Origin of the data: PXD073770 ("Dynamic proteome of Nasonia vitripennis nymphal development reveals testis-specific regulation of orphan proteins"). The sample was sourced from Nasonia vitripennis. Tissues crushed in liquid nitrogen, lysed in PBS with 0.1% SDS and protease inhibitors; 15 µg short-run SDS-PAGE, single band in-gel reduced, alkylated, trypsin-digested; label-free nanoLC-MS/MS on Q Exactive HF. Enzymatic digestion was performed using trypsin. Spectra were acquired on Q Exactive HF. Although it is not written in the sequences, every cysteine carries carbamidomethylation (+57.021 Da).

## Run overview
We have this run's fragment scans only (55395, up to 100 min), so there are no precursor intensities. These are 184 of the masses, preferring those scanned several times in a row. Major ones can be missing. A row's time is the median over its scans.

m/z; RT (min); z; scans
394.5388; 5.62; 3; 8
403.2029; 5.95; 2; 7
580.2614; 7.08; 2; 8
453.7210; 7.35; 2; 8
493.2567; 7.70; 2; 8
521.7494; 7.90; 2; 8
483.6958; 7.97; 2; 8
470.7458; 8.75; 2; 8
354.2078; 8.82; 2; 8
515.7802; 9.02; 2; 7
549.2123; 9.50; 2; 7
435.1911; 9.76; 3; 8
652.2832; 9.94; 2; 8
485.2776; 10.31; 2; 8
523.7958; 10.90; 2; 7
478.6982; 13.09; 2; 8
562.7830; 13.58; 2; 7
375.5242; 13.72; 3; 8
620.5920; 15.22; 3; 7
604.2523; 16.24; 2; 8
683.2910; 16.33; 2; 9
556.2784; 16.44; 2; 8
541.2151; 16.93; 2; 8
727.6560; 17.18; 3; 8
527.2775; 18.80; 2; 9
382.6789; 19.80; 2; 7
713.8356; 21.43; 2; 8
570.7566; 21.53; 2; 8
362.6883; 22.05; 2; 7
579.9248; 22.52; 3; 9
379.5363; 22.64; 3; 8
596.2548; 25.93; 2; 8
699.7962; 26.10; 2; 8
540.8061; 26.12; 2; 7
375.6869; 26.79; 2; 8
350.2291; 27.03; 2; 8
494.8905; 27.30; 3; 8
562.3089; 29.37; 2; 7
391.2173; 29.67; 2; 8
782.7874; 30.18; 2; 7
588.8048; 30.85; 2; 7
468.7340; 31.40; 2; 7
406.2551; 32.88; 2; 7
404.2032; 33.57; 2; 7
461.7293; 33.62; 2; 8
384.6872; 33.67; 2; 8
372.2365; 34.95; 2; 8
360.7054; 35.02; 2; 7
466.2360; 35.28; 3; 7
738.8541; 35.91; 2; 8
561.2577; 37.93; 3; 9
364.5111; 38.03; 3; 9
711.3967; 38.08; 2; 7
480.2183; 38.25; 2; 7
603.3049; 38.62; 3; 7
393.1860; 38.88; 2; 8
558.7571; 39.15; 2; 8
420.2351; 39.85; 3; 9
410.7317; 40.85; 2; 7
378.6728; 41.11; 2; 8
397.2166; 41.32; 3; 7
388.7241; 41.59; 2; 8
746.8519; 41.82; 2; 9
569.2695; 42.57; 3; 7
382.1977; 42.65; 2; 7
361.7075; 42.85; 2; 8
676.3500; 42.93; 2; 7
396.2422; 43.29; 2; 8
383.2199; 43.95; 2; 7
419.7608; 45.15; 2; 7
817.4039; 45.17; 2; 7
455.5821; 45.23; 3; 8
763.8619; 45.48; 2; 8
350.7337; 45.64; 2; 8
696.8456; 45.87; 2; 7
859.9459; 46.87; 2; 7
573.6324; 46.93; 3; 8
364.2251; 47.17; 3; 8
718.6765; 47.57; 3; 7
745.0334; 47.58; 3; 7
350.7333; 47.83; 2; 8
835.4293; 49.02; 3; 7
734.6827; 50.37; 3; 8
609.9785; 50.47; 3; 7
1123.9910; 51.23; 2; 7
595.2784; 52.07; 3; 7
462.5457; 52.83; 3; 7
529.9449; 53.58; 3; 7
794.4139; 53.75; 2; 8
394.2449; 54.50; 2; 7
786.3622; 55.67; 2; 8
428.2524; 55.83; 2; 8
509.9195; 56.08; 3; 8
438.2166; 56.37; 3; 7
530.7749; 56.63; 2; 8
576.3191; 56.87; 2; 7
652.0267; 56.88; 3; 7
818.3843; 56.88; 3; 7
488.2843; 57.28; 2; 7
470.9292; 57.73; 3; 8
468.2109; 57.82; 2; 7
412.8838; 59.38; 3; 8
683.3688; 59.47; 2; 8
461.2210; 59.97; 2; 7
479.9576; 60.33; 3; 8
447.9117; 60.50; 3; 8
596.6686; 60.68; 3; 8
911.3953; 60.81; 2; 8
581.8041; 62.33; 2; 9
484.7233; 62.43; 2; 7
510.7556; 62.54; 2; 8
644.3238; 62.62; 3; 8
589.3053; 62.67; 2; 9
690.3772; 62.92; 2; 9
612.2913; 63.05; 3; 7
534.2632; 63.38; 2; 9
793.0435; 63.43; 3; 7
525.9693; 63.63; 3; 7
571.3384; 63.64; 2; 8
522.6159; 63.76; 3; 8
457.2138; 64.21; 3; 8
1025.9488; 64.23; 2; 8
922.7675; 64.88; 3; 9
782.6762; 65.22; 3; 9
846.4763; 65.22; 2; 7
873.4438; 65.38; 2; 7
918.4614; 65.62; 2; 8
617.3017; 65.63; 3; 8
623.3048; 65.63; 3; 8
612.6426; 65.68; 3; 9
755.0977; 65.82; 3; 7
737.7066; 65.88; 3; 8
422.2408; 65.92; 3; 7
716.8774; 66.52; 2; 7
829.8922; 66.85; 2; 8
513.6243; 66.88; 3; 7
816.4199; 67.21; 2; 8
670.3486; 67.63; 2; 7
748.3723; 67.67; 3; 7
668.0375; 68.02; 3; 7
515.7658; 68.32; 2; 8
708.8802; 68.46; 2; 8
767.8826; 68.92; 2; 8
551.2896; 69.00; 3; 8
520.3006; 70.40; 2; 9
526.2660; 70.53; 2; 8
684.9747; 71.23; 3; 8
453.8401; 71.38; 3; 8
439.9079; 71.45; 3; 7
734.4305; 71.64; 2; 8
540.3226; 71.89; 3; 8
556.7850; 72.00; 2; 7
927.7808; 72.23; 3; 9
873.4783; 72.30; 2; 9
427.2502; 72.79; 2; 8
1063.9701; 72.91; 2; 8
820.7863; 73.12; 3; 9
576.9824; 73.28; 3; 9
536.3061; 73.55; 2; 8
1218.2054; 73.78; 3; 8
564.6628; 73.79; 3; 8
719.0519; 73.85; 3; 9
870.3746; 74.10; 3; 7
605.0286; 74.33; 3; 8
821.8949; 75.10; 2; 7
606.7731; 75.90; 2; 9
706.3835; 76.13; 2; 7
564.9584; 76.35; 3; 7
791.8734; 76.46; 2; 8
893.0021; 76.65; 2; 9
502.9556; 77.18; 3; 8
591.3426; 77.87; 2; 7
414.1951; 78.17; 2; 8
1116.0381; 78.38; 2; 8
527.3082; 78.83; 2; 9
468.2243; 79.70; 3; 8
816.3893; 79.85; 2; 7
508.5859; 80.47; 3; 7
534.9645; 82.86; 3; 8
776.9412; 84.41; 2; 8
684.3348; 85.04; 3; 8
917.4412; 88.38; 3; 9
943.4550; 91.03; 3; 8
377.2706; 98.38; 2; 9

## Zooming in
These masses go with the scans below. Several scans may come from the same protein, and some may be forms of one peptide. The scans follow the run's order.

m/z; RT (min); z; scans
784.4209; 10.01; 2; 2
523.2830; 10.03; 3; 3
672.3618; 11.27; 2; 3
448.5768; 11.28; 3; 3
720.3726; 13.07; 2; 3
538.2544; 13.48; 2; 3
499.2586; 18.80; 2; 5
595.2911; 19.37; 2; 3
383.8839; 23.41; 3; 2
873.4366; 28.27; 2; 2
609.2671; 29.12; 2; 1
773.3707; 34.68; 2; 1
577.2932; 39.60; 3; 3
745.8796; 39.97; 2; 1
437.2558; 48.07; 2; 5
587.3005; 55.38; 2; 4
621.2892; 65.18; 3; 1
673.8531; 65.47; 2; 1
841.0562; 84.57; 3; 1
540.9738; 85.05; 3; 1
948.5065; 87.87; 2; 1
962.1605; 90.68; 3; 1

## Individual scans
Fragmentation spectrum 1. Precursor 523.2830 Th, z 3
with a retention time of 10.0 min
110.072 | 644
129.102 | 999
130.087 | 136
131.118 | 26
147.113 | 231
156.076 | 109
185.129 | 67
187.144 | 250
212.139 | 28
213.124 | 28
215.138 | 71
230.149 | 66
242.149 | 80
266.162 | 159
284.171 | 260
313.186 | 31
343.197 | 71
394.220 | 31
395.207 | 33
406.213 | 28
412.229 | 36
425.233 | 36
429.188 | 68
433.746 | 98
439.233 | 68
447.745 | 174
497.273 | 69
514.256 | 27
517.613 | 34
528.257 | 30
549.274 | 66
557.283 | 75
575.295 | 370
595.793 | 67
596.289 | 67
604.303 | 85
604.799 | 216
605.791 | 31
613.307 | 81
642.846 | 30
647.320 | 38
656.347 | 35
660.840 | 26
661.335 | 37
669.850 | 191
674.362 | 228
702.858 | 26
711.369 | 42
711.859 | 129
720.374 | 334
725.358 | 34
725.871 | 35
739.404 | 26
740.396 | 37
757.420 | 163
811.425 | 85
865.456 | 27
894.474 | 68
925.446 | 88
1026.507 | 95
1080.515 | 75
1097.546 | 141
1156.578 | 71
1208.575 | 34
Ions assigned:
147.113  y_1 +K
284.171  y_2 +H
412.229  y_3 +Q
575.295  y_4 +Y
674.362  y_5 +V
811.425  y_6 +H
406.213  y_6^2
1026.507  y_8 +TN
1097.546  y_9 +A
549.274  y_9^2
613.307  y_10^2 +Q
669.850  y_11^2 +I
720.374  y_12^2 +T
230.149  b_2 +KT
757.420  b_7
894.474  b_8 +H
447.745  b_8^2
497.273  b_9^2 +V
642.846  b_11^2 +YQ
711.369  b_12^2 +H
129.102  y_1-18
130.087  y_1-17
266.162  y_2-18
394.220  y_3-18
395.207  y_3-17
557.283  y_4-18
1080.515  y_9-17
1208.575  y_10-17
604.303  y_10-18^2
604.799  y_10-17^2
660.840  y_11-18^2
661.335  y_11-17^2
711.859  y_12-17^2
212.139  b_2-18
213.124  b_2-17
313.186  b_6-18^2
739.404  b_7-18
740.396  b_7-17
439.233  b_8-17^2
702.858  b_12-17^2
517.613  precursor-17^3
187.144  int TI-28
215.138  int TI
242.149  int IQ
343.197  int TIQ
429.188  int YQH
528.257  int HVYQ
110.072  H immonium
Peptide call: KTIQATNHVYQHK, near certain
Protein: Bleomycin hydrolase (100117484, A0A7M7G134)

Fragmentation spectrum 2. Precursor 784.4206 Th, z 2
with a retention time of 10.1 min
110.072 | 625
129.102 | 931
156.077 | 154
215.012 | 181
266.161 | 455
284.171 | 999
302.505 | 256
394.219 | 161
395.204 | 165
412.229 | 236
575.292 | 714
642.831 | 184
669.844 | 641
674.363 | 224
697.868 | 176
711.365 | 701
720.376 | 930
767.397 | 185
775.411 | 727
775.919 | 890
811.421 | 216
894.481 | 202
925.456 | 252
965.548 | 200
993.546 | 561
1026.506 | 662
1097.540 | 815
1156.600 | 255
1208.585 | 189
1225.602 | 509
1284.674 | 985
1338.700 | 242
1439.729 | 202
The same neutral mass as scan 1, at another charge and at about the same time. Recurring here: scan 1's y_3, y_4, y_5, y_6, y_8, y_9, y_11^2 and y_12^2.
Ions assigned:
284.171  y_2 +HK
412.229  y_3 +Q
575.292  y_4 +Y
674.363  y_5 +V
811.421  y_6 +H
925.456  y_7 +N
1026.506  y_8 +T
1097.540  y_9 +A
1225.602  y_10 +Q
1338.700  y_11 +I
669.844  y_11^2
1439.729  y_12 +T
720.376  y_12^2
894.481  b_8
993.546  b_9 +V
1156.600  b_10 +Y
1284.674  b_11 +Q
642.831  b_11^2
711.365  b_12^2 +H
129.102  y_1-18
266.161  y_2-18
394.219  y_3-18
395.204  y_3-17
1208.585  y_10-17
965.548  a_9
775.411  precursor-18^2
775.919  precursor-17^2
110.072  H immonium
Peptide call: KTIQATNHVYQHK, near certain
Protein: Bleomycin hydrolase (100117484, A0A7M7G134)

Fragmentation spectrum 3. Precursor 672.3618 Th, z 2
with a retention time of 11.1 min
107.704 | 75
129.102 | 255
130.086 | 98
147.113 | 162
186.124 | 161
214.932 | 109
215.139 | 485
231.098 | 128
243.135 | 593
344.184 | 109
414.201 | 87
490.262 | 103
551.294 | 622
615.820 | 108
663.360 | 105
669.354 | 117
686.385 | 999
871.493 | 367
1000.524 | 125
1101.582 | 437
Ions assigned:
147.113  y_1 +K
490.262  y_4 +TNQ
686.385  y_6 +PV
871.493  y_8 +GK
1000.524  y_9 +E
1101.582  y_10 +T
551.294  y_10^2
615.820  y_11^2 +E
243.135  b_2 +IE
344.184  b_3 +T
129.102  y_1-18
130.086  y_1-17
669.354  y_6-17
215.139  a_2
663.360  precursor-18^2
186.124  int GK
231.098  int ET
Peptide call: IETEGKPVTNQK, near certain
Protein: Bleomycin hydrolase (100117484, A0A7M7G134)

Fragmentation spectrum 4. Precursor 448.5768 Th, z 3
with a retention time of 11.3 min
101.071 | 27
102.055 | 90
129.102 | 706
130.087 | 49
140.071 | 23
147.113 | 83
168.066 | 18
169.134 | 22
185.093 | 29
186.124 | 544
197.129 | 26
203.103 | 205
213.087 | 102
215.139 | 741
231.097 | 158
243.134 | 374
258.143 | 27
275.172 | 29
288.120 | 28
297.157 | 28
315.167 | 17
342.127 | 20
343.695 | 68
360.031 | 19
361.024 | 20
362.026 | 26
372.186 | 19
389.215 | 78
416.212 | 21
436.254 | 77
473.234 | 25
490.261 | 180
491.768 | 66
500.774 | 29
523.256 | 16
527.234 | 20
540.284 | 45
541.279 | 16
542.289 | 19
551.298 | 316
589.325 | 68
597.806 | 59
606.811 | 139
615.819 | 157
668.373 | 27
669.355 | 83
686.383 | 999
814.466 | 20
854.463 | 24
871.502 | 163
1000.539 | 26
Same neutral mass as scan 3, in a different charge state and at about the same time. Shared peaks include that scan's b_2, y_1, y_4, y_6, y_8, y_9, y_10^2 and y_11^2.
Ions assigned:
147.113  y_1 +K
275.172  y_2 +Q
389.215  y_3 +N
490.261  y_4 +T
589.325  y_5 +V
686.383  y_6 +P
343.695  y_6^2
871.502  y_8 +GK
436.254  y_8^2
1000.539  y_9 +E
500.774  y_9^2
551.298  y_10^2 +T
615.819  y_11^2 +E
243.134  b_2 +IE
854.463  b_8
129.102  y_1-18
130.087  y_1-17
258.143  y_2-17
372.186  y_3-17
473.234  y_4-17
668.373  y_6-18
669.355  y_6-17
491.768  y_9-18^2
542.289  y_10-18^2
606.811  y_11-18^2
215.139  a_2
169.134  int PV-28
186.124  int GK
197.129  int PV
203.103  int ET-28
213.087  int ET-18
231.097  int ET
288.120  int TEG
297.157  int EGK-18
315.167  int EGK
416.212  int TEGK
101.071  Q immonium
102.055  E immonium
Peptide call: IETEGKPVTNQK, near certain
Protein: Bleomycin hydrolase (100117484, A0A7M7G134)

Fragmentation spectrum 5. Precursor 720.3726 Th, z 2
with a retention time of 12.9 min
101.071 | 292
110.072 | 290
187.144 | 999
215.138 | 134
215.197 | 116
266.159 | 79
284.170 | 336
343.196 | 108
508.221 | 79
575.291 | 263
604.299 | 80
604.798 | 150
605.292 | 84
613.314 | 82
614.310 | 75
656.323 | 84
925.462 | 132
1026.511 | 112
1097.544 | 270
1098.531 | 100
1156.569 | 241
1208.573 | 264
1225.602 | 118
Against scan 2, this peptide measures about 128.10 Da lighter. Recurring here: that scan's y_2, y_4, y_7, y_8, y_9 and y_10. Shifted by that mass: that scan's b_11 to 1156.569 (b_10 here).
Ions assigned:
284.170  y_2 +HK
575.291  y_4 +YQ
925.462  y_7 +NHV
1026.511  y_8 +T
1097.544  y_9 +A
1225.602  y_10 +Q
215.138  b_2 +TI
343.196  b_3 +Q
1156.569  b_10
266.159  y_2-18
1208.573  y_10-17
604.299  y_10-18^2
187.144  a_2
101.071  Q immonium
110.072  H immonium
Peptide call: TIQATNHVYQHK, near certain
Protein: Bleomycin hydrolase (100117484, A0A7M7G134)

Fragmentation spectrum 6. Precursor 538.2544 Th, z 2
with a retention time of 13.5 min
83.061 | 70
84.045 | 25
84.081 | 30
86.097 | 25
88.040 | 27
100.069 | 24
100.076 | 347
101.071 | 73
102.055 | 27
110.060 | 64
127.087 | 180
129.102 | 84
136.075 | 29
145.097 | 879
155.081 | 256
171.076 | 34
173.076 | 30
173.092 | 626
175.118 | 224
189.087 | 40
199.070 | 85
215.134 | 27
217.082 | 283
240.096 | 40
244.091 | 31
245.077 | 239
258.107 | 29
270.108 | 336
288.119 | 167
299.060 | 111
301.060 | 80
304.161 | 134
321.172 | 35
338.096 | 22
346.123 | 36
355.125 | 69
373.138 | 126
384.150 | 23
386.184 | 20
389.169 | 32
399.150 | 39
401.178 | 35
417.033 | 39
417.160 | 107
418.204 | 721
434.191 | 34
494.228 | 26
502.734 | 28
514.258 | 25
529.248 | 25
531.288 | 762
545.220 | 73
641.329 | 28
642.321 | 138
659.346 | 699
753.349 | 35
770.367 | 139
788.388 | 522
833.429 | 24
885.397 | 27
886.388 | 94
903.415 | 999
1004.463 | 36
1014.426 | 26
Ions assigned:
175.118  y_1 +R
304.161  y_2 +E
418.204  y_3 +N
531.288  y_4 +I
659.346  y_5 +Q
788.388  y_6 +E
903.415  y_7 +D
1004.463  y_8 +T
502.734  y_8^2
173.092  b_2 +AT
288.119  b_3 +D
417.160  b_4 +E
545.220  b_5 +Q
401.178  y_3-17
514.258  y_4-17
641.329  y_5-18
642.321  y_5-17
321.172  y_5-18^2
386.184  y_6-17^2
885.397  y_7-18
886.388  y_7-17
155.081  b_2-18
270.108  b_3-18
399.150  b_4-18
145.097  a_2
389.169  a_4
529.248  precursor-18^2
189.087  int TD-28
199.070  int TD-18
217.082  int TD
240.096  int EQ-18
244.091  int NE
245.077  int DE
258.107  int EQ
346.123  int TDE
84.045  E-18 immonium
86.097  L/I immonium
88.040  D immonium
101.071  Q immonium
102.055  E immonium
Peptide call: ATDEQINER, near certain
Protein: Bleomycin hydrolase (100117484, A0A7M7G134)

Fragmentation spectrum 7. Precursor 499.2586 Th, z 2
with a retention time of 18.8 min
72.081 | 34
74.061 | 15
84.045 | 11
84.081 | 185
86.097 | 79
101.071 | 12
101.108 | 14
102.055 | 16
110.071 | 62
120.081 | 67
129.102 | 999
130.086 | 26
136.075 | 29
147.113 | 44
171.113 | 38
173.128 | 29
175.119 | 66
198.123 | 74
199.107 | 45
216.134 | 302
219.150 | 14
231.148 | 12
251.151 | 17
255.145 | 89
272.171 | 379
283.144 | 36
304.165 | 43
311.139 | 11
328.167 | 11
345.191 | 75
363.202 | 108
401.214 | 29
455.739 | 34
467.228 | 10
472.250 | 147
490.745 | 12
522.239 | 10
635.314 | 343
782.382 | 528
Ions assigned:
175.119  y_1 +R
272.171  y_2 +P
401.214  y_3 +E
472.250  y_4 +A
635.314  y_5 +Y
782.382  y_6 +F
455.739  y_7^2 +K
216.134  b_2 +SK
363.202  b_3 +F
255.145  y_2-17
198.123  b_2-18
199.107  b_2-17
345.191  b_3-18
490.745  precursor-17^2
283.144  int FY-28
311.139  int FY
84.045  E-18 immonium
84.081  K-17 immonium
101.108  K immonium
102.055  E immonium
120.081  F immonium
136.075  Y immonium
Peptide call: SKFYAEPR, near certain
Protein: Bleomycin hydrolase (100117484, A0A7M7G134)

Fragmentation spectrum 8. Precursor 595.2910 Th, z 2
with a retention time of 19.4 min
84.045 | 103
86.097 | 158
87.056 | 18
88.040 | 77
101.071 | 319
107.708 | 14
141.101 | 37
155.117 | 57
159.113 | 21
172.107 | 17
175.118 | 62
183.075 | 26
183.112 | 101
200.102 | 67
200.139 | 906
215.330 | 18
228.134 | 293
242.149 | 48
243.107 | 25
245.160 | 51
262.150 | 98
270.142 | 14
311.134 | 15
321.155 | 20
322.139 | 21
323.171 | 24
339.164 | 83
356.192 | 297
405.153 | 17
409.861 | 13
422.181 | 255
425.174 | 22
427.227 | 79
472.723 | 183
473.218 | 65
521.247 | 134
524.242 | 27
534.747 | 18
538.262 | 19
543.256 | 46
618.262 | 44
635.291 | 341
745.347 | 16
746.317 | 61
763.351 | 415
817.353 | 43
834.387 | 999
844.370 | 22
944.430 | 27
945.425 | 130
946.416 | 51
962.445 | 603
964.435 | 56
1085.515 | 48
Ions assigned:
175.118  y_1 +R
262.150  y_2 +S
422.181  y_3 +C
521.247  y_4 +V
635.291  y_5 +N
763.351  y_6 +Q
834.387  y_7 +A
962.445  y_8 +Q
538.262  y_9^2 +L
228.134  b_2 +NL
356.192  b_3 +Q
427.227  b_4 +A
405.153  y_3-17
618.262  y_5-17
745.347  y_6-18
746.317  y_6-17
817.353  y_7-17
944.430  y_8-18
945.425  y_8-17
472.723  y_8-18^2
473.218  y_8-17^2
339.164  b_3-17
87.056  a_1
200.139  a_2
172.107  int QA-28
200.102  int QA
242.149  int LQ
243.107  int QN
84.045  Q-17 immonium
86.097  L/I immonium
101.071  Q immonium
Peptide call: NLQAQNVCSR, near certain
Protein: Bleomycin hydrolase (100117484, A0A7M7G134)

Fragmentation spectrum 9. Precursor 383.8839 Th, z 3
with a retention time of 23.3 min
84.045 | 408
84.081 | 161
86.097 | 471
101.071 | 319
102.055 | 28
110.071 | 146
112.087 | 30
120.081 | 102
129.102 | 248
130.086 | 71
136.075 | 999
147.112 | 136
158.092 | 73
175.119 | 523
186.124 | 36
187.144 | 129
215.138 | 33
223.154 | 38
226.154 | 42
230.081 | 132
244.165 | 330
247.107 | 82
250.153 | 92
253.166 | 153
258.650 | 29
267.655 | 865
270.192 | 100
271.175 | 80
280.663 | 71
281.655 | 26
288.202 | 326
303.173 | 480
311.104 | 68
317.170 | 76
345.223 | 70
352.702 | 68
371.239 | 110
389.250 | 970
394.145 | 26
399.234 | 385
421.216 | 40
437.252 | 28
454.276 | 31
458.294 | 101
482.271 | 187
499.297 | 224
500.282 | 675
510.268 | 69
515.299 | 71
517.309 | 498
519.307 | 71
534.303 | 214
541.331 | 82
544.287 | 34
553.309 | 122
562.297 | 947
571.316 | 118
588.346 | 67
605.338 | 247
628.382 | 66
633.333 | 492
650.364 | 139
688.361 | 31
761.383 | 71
Ions assigned:
175.119  y_1 +R
288.202  y_2 +L
389.250  y_3 +T
517.309  y_4 +Q
588.346  y_5 +A
270.192  b_2 +LR
399.234  b_3 +E
562.297  b_4 +Y
281.655  b_4^2
633.333  b_5 +A
317.170  b_5^2
158.092  y_1-17
271.175  y_2-17
186.124  y_3-18^2
499.297  y_4-18
500.282  y_4-17
250.153  y_4-18^2
571.316  y_5-17
510.268  y_8-17^2
253.166  b_2-17
544.287  b_4-18
371.239  a_3
534.303  a_4
605.338  a_5
187.144  int TL-28
215.138  int TL
84.045  E-18 immonium
86.097  L/I immonium
101.071  Q immonium
102.055  E immonium
112.087  R-17 immonium
136.075  Y immonium
Peptide call: LREYAQTLR, near certain
Protein: Bleomycin hydrolase (100117484, A0A7M7G134)

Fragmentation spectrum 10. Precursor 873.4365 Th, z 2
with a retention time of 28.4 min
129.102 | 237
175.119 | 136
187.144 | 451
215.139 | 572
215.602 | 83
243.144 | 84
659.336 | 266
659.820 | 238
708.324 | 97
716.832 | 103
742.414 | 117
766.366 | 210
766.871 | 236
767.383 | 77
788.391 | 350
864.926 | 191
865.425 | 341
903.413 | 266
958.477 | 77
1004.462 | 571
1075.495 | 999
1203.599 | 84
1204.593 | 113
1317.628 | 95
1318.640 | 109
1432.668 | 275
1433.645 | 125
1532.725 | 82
Against scan 6, the neutral mass is about 670.36 Da heavier. Shared peaks include that scan's y_1, y_5, y_6, y_7 and y_8. Moved by the same mass: that scan's b_3 to 958.477 (b_9 here).
Ions assigned:
175.119  y_1 +R
659.336  y_5
788.391  y_6 +E
903.413  y_7 +D
1004.462  y_8 +T
1075.495  y_9 +A
1203.599  y_10 +K
1317.628  y_11 +N
1432.668  y_12 +D
716.832  y_12^2
766.366  y_13^2 +V
215.139  b_2 +TL
742.414  b_7
958.477  b_9 +TD
708.324  y_12-17^2
187.144  a_2
864.926  precursor-17^2
243.144  int NK
766.871  y_13^2 13C
865.425  precursor-17^2 13C
1204.593  y_10 13C
1318.640  y_11 13C
Peptide call: TLVDNKATDEQINER, near certain
Protein: Bleomycin hydrolase (100117484, A0A7M7G134)

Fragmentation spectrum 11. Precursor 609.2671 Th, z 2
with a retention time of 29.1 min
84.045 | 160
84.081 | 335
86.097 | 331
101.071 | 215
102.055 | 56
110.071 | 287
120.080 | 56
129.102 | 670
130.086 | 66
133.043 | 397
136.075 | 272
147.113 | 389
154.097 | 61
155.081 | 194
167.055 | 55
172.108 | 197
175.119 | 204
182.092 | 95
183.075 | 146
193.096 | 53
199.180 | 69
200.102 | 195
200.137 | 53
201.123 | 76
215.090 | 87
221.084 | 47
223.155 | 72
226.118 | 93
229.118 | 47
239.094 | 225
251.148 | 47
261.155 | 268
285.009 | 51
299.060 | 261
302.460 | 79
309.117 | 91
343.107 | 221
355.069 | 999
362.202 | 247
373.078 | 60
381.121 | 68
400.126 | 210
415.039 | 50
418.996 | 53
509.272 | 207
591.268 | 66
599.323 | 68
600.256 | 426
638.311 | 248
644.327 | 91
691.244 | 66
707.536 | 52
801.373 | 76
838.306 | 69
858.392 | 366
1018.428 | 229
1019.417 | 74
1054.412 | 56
Ions assigned:
147.113  y_1 +K
261.155  y_2 +N
362.202  y_3 +T
509.272  y_4 +F
638.311  y_5 +E
801.373  y_6 +Y
858.392  y_7 +G
1018.428  y_8 +C
200.102  b_2 +QA
129.102  y_1-18
130.086  y_1-17
182.092  b_2-18
183.075  b_2-17
343.107  b_3-17
400.126  b_4-17
691.244  b_6-18
838.306  b_7-18
101.071  a_1
172.108  a_2
600.256  precursor-18^2
381.121  int CGY
84.045  E-18 immonium
84.081  K-17 immonium
102.055  E immonium
120.080  F immonium
133.043  C(cam) immonium
136.075  Y immonium
Peptide call: QACGYEFTNK, near certain
Protein: Cullin-2 (100114184, A0A7M7Q3V9)

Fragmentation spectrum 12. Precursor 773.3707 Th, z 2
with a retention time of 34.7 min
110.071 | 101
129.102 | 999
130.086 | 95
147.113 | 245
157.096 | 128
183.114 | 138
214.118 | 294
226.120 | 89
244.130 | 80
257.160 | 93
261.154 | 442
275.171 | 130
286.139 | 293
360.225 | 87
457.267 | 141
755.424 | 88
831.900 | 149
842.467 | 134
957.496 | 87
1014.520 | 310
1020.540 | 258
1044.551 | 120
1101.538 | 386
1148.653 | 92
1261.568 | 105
Ions assigned:
147.113  y_1 +K
261.154  y_2 +N
360.225  y_3 +V
842.467  y_9
957.496  y_10 +D
1014.520  y_11 +G
1101.538  y_12 +S
1261.568  y_13 +C
157.096  b_2 +GV
214.118  b_3 +G
130.086  y_1-17
244.130  y_2-17
129.102  a_2
Peptide call: GVGACSGDSGGPLAVNK, near certain
Protein: chymotrypsin (A0A7M7GGX0)

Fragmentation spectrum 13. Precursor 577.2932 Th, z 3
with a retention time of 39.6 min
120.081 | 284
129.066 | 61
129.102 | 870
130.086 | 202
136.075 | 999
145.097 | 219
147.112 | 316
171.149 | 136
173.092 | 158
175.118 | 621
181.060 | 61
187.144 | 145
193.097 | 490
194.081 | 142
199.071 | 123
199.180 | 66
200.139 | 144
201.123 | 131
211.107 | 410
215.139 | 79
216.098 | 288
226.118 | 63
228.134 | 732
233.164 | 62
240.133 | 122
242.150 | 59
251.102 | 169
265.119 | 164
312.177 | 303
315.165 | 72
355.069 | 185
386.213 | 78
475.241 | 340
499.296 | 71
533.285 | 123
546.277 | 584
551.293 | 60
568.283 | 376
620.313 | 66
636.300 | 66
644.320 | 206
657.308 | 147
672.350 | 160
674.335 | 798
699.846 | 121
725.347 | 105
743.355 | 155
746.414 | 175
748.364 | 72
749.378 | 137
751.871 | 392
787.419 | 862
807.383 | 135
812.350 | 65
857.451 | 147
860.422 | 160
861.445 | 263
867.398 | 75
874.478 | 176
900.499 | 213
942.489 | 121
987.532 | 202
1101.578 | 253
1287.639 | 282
Ions assigned:
175.118  y_1 +R
312.177  y_2 +H
475.241  y_3 +Y
546.277  y_4 +A
674.335  y_5 +Q
787.419  y_6 +L
900.499  y_7 +L
987.532  y_8 +S
1101.578  y_9 +N
551.293  y_9^2
1287.639  y_11 +GE
644.320  y_11^2
751.871  y_13^2 +SQ
228.134  b_2 +VQ
315.165  b_3 +S
657.308  y_5-17
699.846  y_12-17^2
743.355  y_13-17^2
807.383  y_14-17^2
211.107  b_2-17
812.350  b_8-18
200.139  a_2
201.123  int SL
216.098  int QS
242.150  int LQ
136.075  Y immonium
Peptide call: VQSQGENSLLQAYHR, near certain
Protein: Cullin-2 (100114184, A0A7M7Q3V9)

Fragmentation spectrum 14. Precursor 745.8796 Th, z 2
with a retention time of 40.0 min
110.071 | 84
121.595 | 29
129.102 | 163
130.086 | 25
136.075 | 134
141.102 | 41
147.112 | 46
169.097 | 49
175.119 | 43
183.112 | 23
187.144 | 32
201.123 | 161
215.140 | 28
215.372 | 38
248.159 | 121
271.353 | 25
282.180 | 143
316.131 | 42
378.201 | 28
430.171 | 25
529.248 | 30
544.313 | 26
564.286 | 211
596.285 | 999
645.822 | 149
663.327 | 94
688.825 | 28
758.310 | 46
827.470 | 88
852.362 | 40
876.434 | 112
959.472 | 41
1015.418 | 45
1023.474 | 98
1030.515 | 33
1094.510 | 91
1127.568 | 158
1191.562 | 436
Ions assigned:
147.112  y_1 +K
248.159  y_2 +T
663.327  y_6
876.434  y_8 +NV
1023.474  y_9 +M[+15.9949]
1094.510  y_10 +A
1191.562  y_11 +P
596.285  y_11^2
645.822  y_12^2 +V
201.123  b_2 +LS
129.102  y_1-18
130.086  y_1-17
959.472  y_9-64
1030.515  y_10-64
1127.568  y_11-64
564.286  y_11-64^2
183.112  b_2-18
282.180  b_3-18
141.102  int PA-28
169.097  int PA
316.131  int PAM[+15.9949]
430.171  int PAM[+15.9949]N
Peptide call: LSVPAM[+15.9949]NVNDSVTK, near certain
Protein: Adenosylhomocysteinase (A0A7M7H6N2)

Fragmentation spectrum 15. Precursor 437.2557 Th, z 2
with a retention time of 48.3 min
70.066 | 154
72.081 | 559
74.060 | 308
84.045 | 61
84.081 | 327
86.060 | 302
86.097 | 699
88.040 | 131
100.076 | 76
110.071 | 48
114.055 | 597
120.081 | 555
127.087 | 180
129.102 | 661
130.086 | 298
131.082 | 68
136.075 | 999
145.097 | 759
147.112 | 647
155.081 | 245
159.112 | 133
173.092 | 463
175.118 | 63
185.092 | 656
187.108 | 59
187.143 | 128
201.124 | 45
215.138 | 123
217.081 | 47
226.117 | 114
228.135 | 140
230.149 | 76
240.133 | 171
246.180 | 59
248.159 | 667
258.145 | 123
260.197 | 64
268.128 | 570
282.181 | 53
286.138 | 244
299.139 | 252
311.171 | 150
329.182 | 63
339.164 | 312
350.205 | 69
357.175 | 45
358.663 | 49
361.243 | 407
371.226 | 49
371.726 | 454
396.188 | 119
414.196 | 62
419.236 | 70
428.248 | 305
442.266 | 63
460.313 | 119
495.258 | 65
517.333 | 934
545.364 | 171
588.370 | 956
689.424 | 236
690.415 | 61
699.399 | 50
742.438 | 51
Ions assigned:
147.112  y_1 +K
248.159  y_2 +T
361.243  y_3 +L
460.313  y_4 +V
517.333  y_5 +G
588.370  y_6 +A
689.424  y_7 +T
114.055  b_1 +[+42.0106]-A
185.092  b_2 +A
286.138  b_3 +T
357.175  b_4 +A
414.196  b_5 +G
129.102  y_1-18
130.086  y_1-17
230.149  y_2-18
742.438  y_8-18
371.726  y_8-18^2
268.128  b_3-18
339.164  b_4-18
396.188  b_5-18
495.258  b_6-18
86.060  a_1
258.145  a_3
329.182  a_4
428.248  precursor-18^2
145.097  int AT-28
155.081  int AT-18
173.092  int AT
187.143  int LT-28
215.138  int LT
228.135  int AGV
371.226  int GVLT
72.081  V immonium
74.060  T immonium
84.081  K-17 immonium
86.097  L/I immonium
Peptide call: [+42.0106]-AATAGVLTK, near certain
Protein: Bleomycin hydrolase (100117484, A0A7M7G134)

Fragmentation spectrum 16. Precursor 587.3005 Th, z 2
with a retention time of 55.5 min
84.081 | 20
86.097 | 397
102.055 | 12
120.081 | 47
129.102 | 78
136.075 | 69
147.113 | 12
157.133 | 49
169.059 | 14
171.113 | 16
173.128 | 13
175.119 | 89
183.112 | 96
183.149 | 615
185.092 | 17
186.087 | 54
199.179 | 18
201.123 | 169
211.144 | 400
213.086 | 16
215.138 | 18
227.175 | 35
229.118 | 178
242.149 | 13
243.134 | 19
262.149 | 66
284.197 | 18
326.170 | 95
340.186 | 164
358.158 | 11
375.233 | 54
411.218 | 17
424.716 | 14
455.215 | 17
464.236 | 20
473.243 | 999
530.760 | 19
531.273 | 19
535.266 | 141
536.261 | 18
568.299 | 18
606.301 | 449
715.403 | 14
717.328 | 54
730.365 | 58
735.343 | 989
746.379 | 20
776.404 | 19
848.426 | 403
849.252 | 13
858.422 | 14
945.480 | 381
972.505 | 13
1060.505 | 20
Ions assigned:
175.119  y_1 +R
262.149  y_2 +S
375.233  y_3 +I
535.266  y_4 +C
606.301  y_5 +A
735.343  y_6 +E
848.426  y_7 +L
424.716  y_7^2
945.480  y_8 +P
473.243  y_8^2
1060.505  y_9 +D
530.760  y_9^2
229.118  b_2 +LD
326.170  b_3 +P
568.299  b_5 +LE
717.328  y_6-18
464.236  y_8-18^2
201.123  a_2
183.149  int PL-28
185.092  int DP-28
211.144  int PL
213.086  int DP
215.138  int LE-28
243.134  int LE
340.186  int PLE
455.215  int DPLE
86.097  L/I immonium
102.055  E immonium
Peptide call: LDPLEACISR, near certain
Protein: Bleomycin hydrolase (100117484, A0A7M7G134)

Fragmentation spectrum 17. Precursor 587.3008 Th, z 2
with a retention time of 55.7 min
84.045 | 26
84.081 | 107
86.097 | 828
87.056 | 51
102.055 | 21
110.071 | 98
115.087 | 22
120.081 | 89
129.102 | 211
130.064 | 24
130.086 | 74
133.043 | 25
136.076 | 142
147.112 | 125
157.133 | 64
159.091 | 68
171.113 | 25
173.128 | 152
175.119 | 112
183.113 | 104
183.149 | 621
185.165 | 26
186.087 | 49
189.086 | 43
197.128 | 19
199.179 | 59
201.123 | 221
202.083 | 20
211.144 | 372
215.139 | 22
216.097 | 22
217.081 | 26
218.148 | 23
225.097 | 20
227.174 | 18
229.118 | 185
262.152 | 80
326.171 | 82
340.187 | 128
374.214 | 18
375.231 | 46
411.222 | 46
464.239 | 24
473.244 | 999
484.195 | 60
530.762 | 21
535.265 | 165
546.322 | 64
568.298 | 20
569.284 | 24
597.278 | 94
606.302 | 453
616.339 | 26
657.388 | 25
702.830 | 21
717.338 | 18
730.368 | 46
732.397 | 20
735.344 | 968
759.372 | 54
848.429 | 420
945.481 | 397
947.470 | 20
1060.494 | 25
Same precursor as scan 16 and at about the same time. Shared peaks include that scan's y_3, y_4, y_5, y_6, y_7, y_8, y_8^2 and y_9^2.
Ions assigned:
175.119  y_1 +R
262.152  y_2 +S
375.231  y_3 +I
535.265  y_4 +C
606.302  y_5 +A
735.344  y_6 +E
848.429  y_7 +L
945.481  y_8 +P
473.244  y_8^2
530.762  y_9^2 +D
229.118  b_2 +LD
326.171  b_3 +P
568.298  b_5 +LE
717.338  y_6-18
464.239  y_8-18^2
201.123  a_2
183.149  int PL-28
211.144  int PL
340.187  int PLE
411.222  int PLEA
84.045  E-18 immonium
86.097  L/I immonium
102.055  E immonium
133.043  C(cam) immonium
Peptide call: LDPLEACISR, near certain
Protein: Bleomycin hydrolase (100117484, A0A7M7G134)

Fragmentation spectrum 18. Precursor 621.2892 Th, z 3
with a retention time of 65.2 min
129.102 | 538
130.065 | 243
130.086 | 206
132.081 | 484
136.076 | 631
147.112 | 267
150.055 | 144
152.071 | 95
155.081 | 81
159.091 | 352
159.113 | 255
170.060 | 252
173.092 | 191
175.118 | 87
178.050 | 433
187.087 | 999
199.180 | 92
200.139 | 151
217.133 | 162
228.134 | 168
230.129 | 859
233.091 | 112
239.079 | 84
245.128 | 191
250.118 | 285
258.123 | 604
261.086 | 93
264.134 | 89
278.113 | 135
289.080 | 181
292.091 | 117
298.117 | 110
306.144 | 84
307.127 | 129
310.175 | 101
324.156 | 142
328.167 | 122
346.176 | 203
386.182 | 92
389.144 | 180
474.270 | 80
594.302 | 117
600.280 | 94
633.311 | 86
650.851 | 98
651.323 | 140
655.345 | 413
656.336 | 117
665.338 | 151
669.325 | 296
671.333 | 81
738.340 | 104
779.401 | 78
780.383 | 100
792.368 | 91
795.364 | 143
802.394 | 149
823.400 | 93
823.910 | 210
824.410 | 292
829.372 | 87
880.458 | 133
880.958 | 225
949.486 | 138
Ions assigned:
175.118  y_1 +R
594.302  y_5
665.338  y_6 +A
802.394  y_7 +H
600.280  y_10^2 +SFY
738.340  y_12^2 +FE
829.372  y_14-18^2
159.113  a_2
136.076  Y immonium
Peptide call: SVQ[+0.9840]AFESFYHAQFSGR, toss-up or SVQAFESFYHAQFSGR isolated at M+1, long shot
A deamidated peptide is hard to tell from a heavier isotope of the unmodified one.
Protein: Cullin-2 (100114184, A0A7M7Q3V9), if the peptide is right

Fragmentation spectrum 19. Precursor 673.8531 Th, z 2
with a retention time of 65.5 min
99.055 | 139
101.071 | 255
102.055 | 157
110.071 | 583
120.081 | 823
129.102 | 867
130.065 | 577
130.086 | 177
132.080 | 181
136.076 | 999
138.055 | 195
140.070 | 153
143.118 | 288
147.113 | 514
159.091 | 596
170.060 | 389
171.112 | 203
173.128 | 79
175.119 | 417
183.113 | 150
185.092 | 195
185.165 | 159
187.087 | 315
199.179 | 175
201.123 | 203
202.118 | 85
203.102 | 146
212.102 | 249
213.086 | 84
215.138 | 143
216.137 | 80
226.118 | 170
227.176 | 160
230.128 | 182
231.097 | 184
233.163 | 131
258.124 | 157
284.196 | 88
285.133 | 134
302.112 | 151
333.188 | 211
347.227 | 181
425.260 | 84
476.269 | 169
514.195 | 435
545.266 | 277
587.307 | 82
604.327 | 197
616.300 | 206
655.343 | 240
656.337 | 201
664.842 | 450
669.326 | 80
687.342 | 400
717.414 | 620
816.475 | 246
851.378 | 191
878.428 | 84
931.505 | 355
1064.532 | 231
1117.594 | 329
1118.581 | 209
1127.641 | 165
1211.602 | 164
Ions assigned:
147.113  y_1 +K
347.227  y_3 +TV
476.269  y_4 +E
604.327  y_5 +Q
717.414  y_6 +L
816.475  y_7 +V
931.505  y_8 +D
1117.594  y_9 +W
129.102  y_1-18
130.086  y_1-17
587.307  y_5-17
212.102  b_2-18
213.086  b_2-17
514.195  b_4-17
101.071  a_1
202.118  a_2
664.842  precursor-18^2
102.055  E immonium
159.091  W immonium
Peptide call: QTWDVLQETVK, near certain
Protein: Cullin-2 (100114184, A0A7M7Q3V9)

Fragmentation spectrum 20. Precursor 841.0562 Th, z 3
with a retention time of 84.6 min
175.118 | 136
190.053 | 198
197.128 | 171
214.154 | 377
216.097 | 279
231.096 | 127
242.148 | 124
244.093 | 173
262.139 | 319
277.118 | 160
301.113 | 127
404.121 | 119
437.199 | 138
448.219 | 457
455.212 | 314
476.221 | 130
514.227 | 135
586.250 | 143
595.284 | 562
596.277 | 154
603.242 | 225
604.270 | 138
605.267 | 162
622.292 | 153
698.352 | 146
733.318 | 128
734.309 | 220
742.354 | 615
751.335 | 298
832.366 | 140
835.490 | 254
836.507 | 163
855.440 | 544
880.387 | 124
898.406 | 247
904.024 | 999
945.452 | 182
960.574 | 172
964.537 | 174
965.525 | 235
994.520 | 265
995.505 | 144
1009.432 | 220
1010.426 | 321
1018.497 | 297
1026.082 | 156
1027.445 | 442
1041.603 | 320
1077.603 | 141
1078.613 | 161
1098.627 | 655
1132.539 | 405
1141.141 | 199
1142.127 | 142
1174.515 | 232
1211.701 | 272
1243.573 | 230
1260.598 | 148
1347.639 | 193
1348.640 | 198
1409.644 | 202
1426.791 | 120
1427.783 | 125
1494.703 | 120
Ions assigned:
262.139  y_2 +DK
448.219  y_3 +W
595.284  y_4 +F
742.354  y_5 +F
855.440  y_6 +L
1018.497  y_7 +Y
1132.539  y_8 +N
1260.598  y_9 +Q
1347.639  y_10 +S
1494.703  y_11 +F
622.292  b_5
751.335  b_6 +E
898.406  b_7 +F
1027.445  b_8 +E
514.227  b_8^2
1174.515  b_9 +F
216.097  y_3-17^2
1243.573  y_9-17
476.221  b_4-17
605.267  b_5-17
733.318  b_6-18
734.309  b_6-17
880.387  b_7-18
1009.432  b_8-18
1010.426  b_8-17
277.118  int EF
1348.640  y_10 13C
Peptide call: QHNLEEFEFSQNYLFFWDK, near certain
Protein: Bleomycin hydrolase (100117484, A0A7M7G134)

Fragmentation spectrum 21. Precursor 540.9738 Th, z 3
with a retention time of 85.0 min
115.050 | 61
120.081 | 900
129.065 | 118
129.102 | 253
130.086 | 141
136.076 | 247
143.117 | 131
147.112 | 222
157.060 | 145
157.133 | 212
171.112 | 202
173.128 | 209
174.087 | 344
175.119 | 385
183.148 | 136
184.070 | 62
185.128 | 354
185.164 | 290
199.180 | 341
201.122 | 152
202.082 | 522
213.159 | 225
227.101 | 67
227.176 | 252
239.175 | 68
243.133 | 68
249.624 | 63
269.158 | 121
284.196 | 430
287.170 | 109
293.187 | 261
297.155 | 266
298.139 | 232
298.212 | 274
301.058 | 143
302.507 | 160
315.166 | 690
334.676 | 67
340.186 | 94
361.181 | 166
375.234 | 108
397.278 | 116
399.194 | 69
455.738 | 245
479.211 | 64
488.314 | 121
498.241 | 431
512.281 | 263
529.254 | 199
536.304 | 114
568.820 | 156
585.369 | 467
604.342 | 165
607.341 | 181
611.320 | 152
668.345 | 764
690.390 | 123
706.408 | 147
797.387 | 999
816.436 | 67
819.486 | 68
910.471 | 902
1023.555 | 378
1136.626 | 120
Ions assigned:
175.119  y_1 +R
361.181  y_3 +AD
498.241  y_4 +H
249.624  y_4^2
611.320  y_5 +I
668.345  y_6 +G
334.676  y_6^2
797.387  y_7 +E
399.194  y_7^2
910.471  y_8 +L
455.738  y_8^2
1023.555  y_9 +L
512.281  y_9^2
1136.626  y_10 +L
568.820  y_10^2
604.342  y_11^2 +A
202.082  b_2 +NS
315.166  b_3 +L
184.070  b_2-18
297.155  b_3-18
298.139  b_3-17
174.087  a_2
287.170  a_3
143.117  int VA-28
157.133  int AL-28
171.112  int VA
173.128  int SL-28
185.128  int AL
185.164  int LV-28
199.180  int LL-28
201.122  int SL
213.159  int LV
227.176  int LL
243.133  int LE
284.196  int LVA
298.212  int ALL
397.278  int LVAL
Peptide call: NSLVALLLEGIHADR, near certain
Protein: Cullin-2 (100114184, A0A7M7Q3V9)
Likely also present: VSEYVPEIVAFIEK, 3+, precursor 541.63. Ions: y_1 147.112, b_4 479.211, y_4 536.304, y_5 607.341, y_6 706.408

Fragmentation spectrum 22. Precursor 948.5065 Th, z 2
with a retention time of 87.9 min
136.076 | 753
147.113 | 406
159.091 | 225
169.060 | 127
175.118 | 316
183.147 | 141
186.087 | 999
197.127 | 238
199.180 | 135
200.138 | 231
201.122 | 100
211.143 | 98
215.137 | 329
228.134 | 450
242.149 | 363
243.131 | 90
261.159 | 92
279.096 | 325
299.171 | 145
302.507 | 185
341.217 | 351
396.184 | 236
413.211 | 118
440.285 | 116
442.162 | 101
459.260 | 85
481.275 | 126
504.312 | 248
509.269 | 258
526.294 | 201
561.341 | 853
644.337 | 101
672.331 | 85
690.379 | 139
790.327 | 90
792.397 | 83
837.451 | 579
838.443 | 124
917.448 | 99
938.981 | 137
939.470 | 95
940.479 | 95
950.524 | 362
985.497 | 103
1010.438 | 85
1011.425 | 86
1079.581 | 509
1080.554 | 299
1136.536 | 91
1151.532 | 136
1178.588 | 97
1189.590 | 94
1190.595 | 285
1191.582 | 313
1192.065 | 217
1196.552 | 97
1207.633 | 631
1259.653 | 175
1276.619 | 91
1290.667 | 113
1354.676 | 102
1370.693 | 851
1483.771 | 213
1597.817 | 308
Ions assigned:
147.113  y_1 +K
504.312  y_4 +PFL
561.341  y_5 +G
690.379  y_6 +E
837.451  y_7 +F
950.524  y_8 +I
1079.581  y_9 +E
1207.633  y_10 +Q
1370.693  y_11 +Y
1483.771  y_12 +L
1597.817  y_13 +N
186.087  b_2 +GQ
299.171  b_3 +L
413.211  b_4 +N
526.294  b_5 +L
1190.595  y_10-17
169.060  b_2-17
396.184  b_4-17
509.269  b_5-17
672.331  b_6-17
1189.590  b_10-17
200.138  int LN-28
215.137  int EI-28
228.134  int LN
242.149  int QL
243.131  int EI
261.159  int IF
341.217  int LNL
136.076  Y immonium
Peptide call: GQLNLYQEIFEGPFLK, very likely
Protein: Cullin-2 (100114184, A0A7M7Q3V9)

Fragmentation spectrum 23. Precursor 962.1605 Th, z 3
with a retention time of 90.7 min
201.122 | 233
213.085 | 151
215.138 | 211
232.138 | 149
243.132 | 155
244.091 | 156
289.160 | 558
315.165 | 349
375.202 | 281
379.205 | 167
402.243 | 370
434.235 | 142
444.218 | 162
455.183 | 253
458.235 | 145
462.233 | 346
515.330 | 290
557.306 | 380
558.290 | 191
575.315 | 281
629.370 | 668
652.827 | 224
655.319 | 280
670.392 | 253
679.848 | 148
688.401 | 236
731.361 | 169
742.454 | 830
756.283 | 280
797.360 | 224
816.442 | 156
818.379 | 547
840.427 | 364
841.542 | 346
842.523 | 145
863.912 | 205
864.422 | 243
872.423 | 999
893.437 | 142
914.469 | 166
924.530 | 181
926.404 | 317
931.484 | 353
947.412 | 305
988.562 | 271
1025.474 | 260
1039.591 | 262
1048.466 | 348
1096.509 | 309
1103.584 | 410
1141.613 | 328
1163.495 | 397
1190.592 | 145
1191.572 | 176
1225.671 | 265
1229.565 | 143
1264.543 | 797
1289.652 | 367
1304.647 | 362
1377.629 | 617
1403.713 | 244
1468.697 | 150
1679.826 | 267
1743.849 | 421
Ions assigned:
289.160  y_2 +NR
402.243  y_3 +I
515.330  y_4 +L
629.370  y_5 +N
742.454  y_6 +L
988.562  y_8 +M[+15.9949]V
1103.584  y_9 +D
1289.652  y_10 +W
1743.849  y_15
872.423  y_15^2
201.122  b_2 +TV
315.165  b_3 +N
462.233  b_4 +F
575.315  b_5 +L
688.401  b_6 +L
931.484  b_8 +QD
1141.613  b_10 +PI
1039.591  y_9-64
1225.671  y_10-64
840.427  y_15-64^2
863.912  y_15-17^2
444.218  b_4-18
557.306  b_5-18
558.290  b_5-17
670.392  b_6-18
434.235  a_4
213.085  int DP
244.091  int QD
375.202  int NFL
455.183  int PDGGQ
Peptide call: TVNFLLQDPIPDGGQWDM[+15.9949]VLNLINR, near certain
Protein: Bleomycin hydrolase (100117484, A0A7M7G134)

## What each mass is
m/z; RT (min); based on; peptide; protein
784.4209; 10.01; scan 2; KTIQATNHVYQHK; Bleomycin hydrolase (A0A7M7G134)
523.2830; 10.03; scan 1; KTIQATNHVYQHK; Bleomycin hydrolase (A0A7M7G134)
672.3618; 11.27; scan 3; IETEGKPVTNQK; Bleomycin hydrolase (A0A7M7G134)
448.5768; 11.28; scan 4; IETEGKPVTNQK; Bleomycin hydrolase (A0A7M7G134)
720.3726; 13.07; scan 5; TIQATNHVYQHK; Bleomycin hydrolase (A0A7M7G134)
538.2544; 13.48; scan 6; ATDEQINER; Bleomycin hydrolase (A0A7M7G134)
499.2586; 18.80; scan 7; SKFYAEPR; Bleomycin hydrolase (A0A7M7G134)
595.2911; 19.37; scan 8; NLQAQNVCSR; Bleomycin hydrolase (A0A7M7G134)
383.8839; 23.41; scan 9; LREYAQTLR; Bleomycin hydrolase (A0A7M7G134)
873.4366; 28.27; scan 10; TLVDNKATDEQINER; Bleomycin hydrolase (A0A7M7G134)
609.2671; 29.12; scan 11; QACGYEFTNK; Cullin-2 (A0A7M7Q3V9)
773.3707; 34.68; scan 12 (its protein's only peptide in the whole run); GVGACSGDSGGPLAVNK; chymotrypsin (A0A7M7GGX0) (rests on one peptide)
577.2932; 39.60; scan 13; VQSQGENSLLQAYHR; Cullin-2 (A0A7M7Q3V9)
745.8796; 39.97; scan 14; LSVPAM[+15.9949]NVNDSVTK; Adenosylhomocysteinase (A0A7M7H6N2)
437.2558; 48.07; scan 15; [+42.0106]-AATAGVLTK; Bleomycin hydrolase (A0A7M7G134)
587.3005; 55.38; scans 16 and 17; LDPLEACISR; Bleomycin hydrolase (A0A7M7G134)
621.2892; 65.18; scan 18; SVQ[+0.9840]AFESFYHAQFSGR (uncertain); Cullin-2 (A0A7M7Q3V9), if the peptide is right
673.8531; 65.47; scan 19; QTWDVLQETVK; Cullin-2 (A0A7M7Q3V9)
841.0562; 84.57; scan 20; QHNLEEFEFSQNYLFFWDK; Bleomycin hydrolase (A0A7M7G134)
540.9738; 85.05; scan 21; NSLVALLLEGIHADR; Cullin-2 (A0A7M7Q3V9)
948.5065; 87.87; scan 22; GQLNLYQEIFEGPFLK; Cullin-2 (A0A7M7Q3V9)
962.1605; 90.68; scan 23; TVNFLLQDPIPDGGQWDM[+15.9949]VLNLINR; Bleomycin hydrolase (A0A7M7G134)

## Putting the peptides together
- Scans 1, 2, 3, 4, 5, 6, 7, 8, 9, 10, 15, 16, 17, 20 and 23: 12 peptides of Bleomycin hydrolase (100117484, A0A7M7G134). These scans cover residues 2-10, 18-70, 91-109, 134-158 and 187-210 of its 456 residues.
- Scans 11, 13, 19, 21 and 22: 5 peptides of Cullin-2 (100114184, A0A7M7Q3V9). These scans cover residues 12-22, 76-90, 160-174, 203-218 and 469-478 of its 752 residues. Scan 18 may belong here too.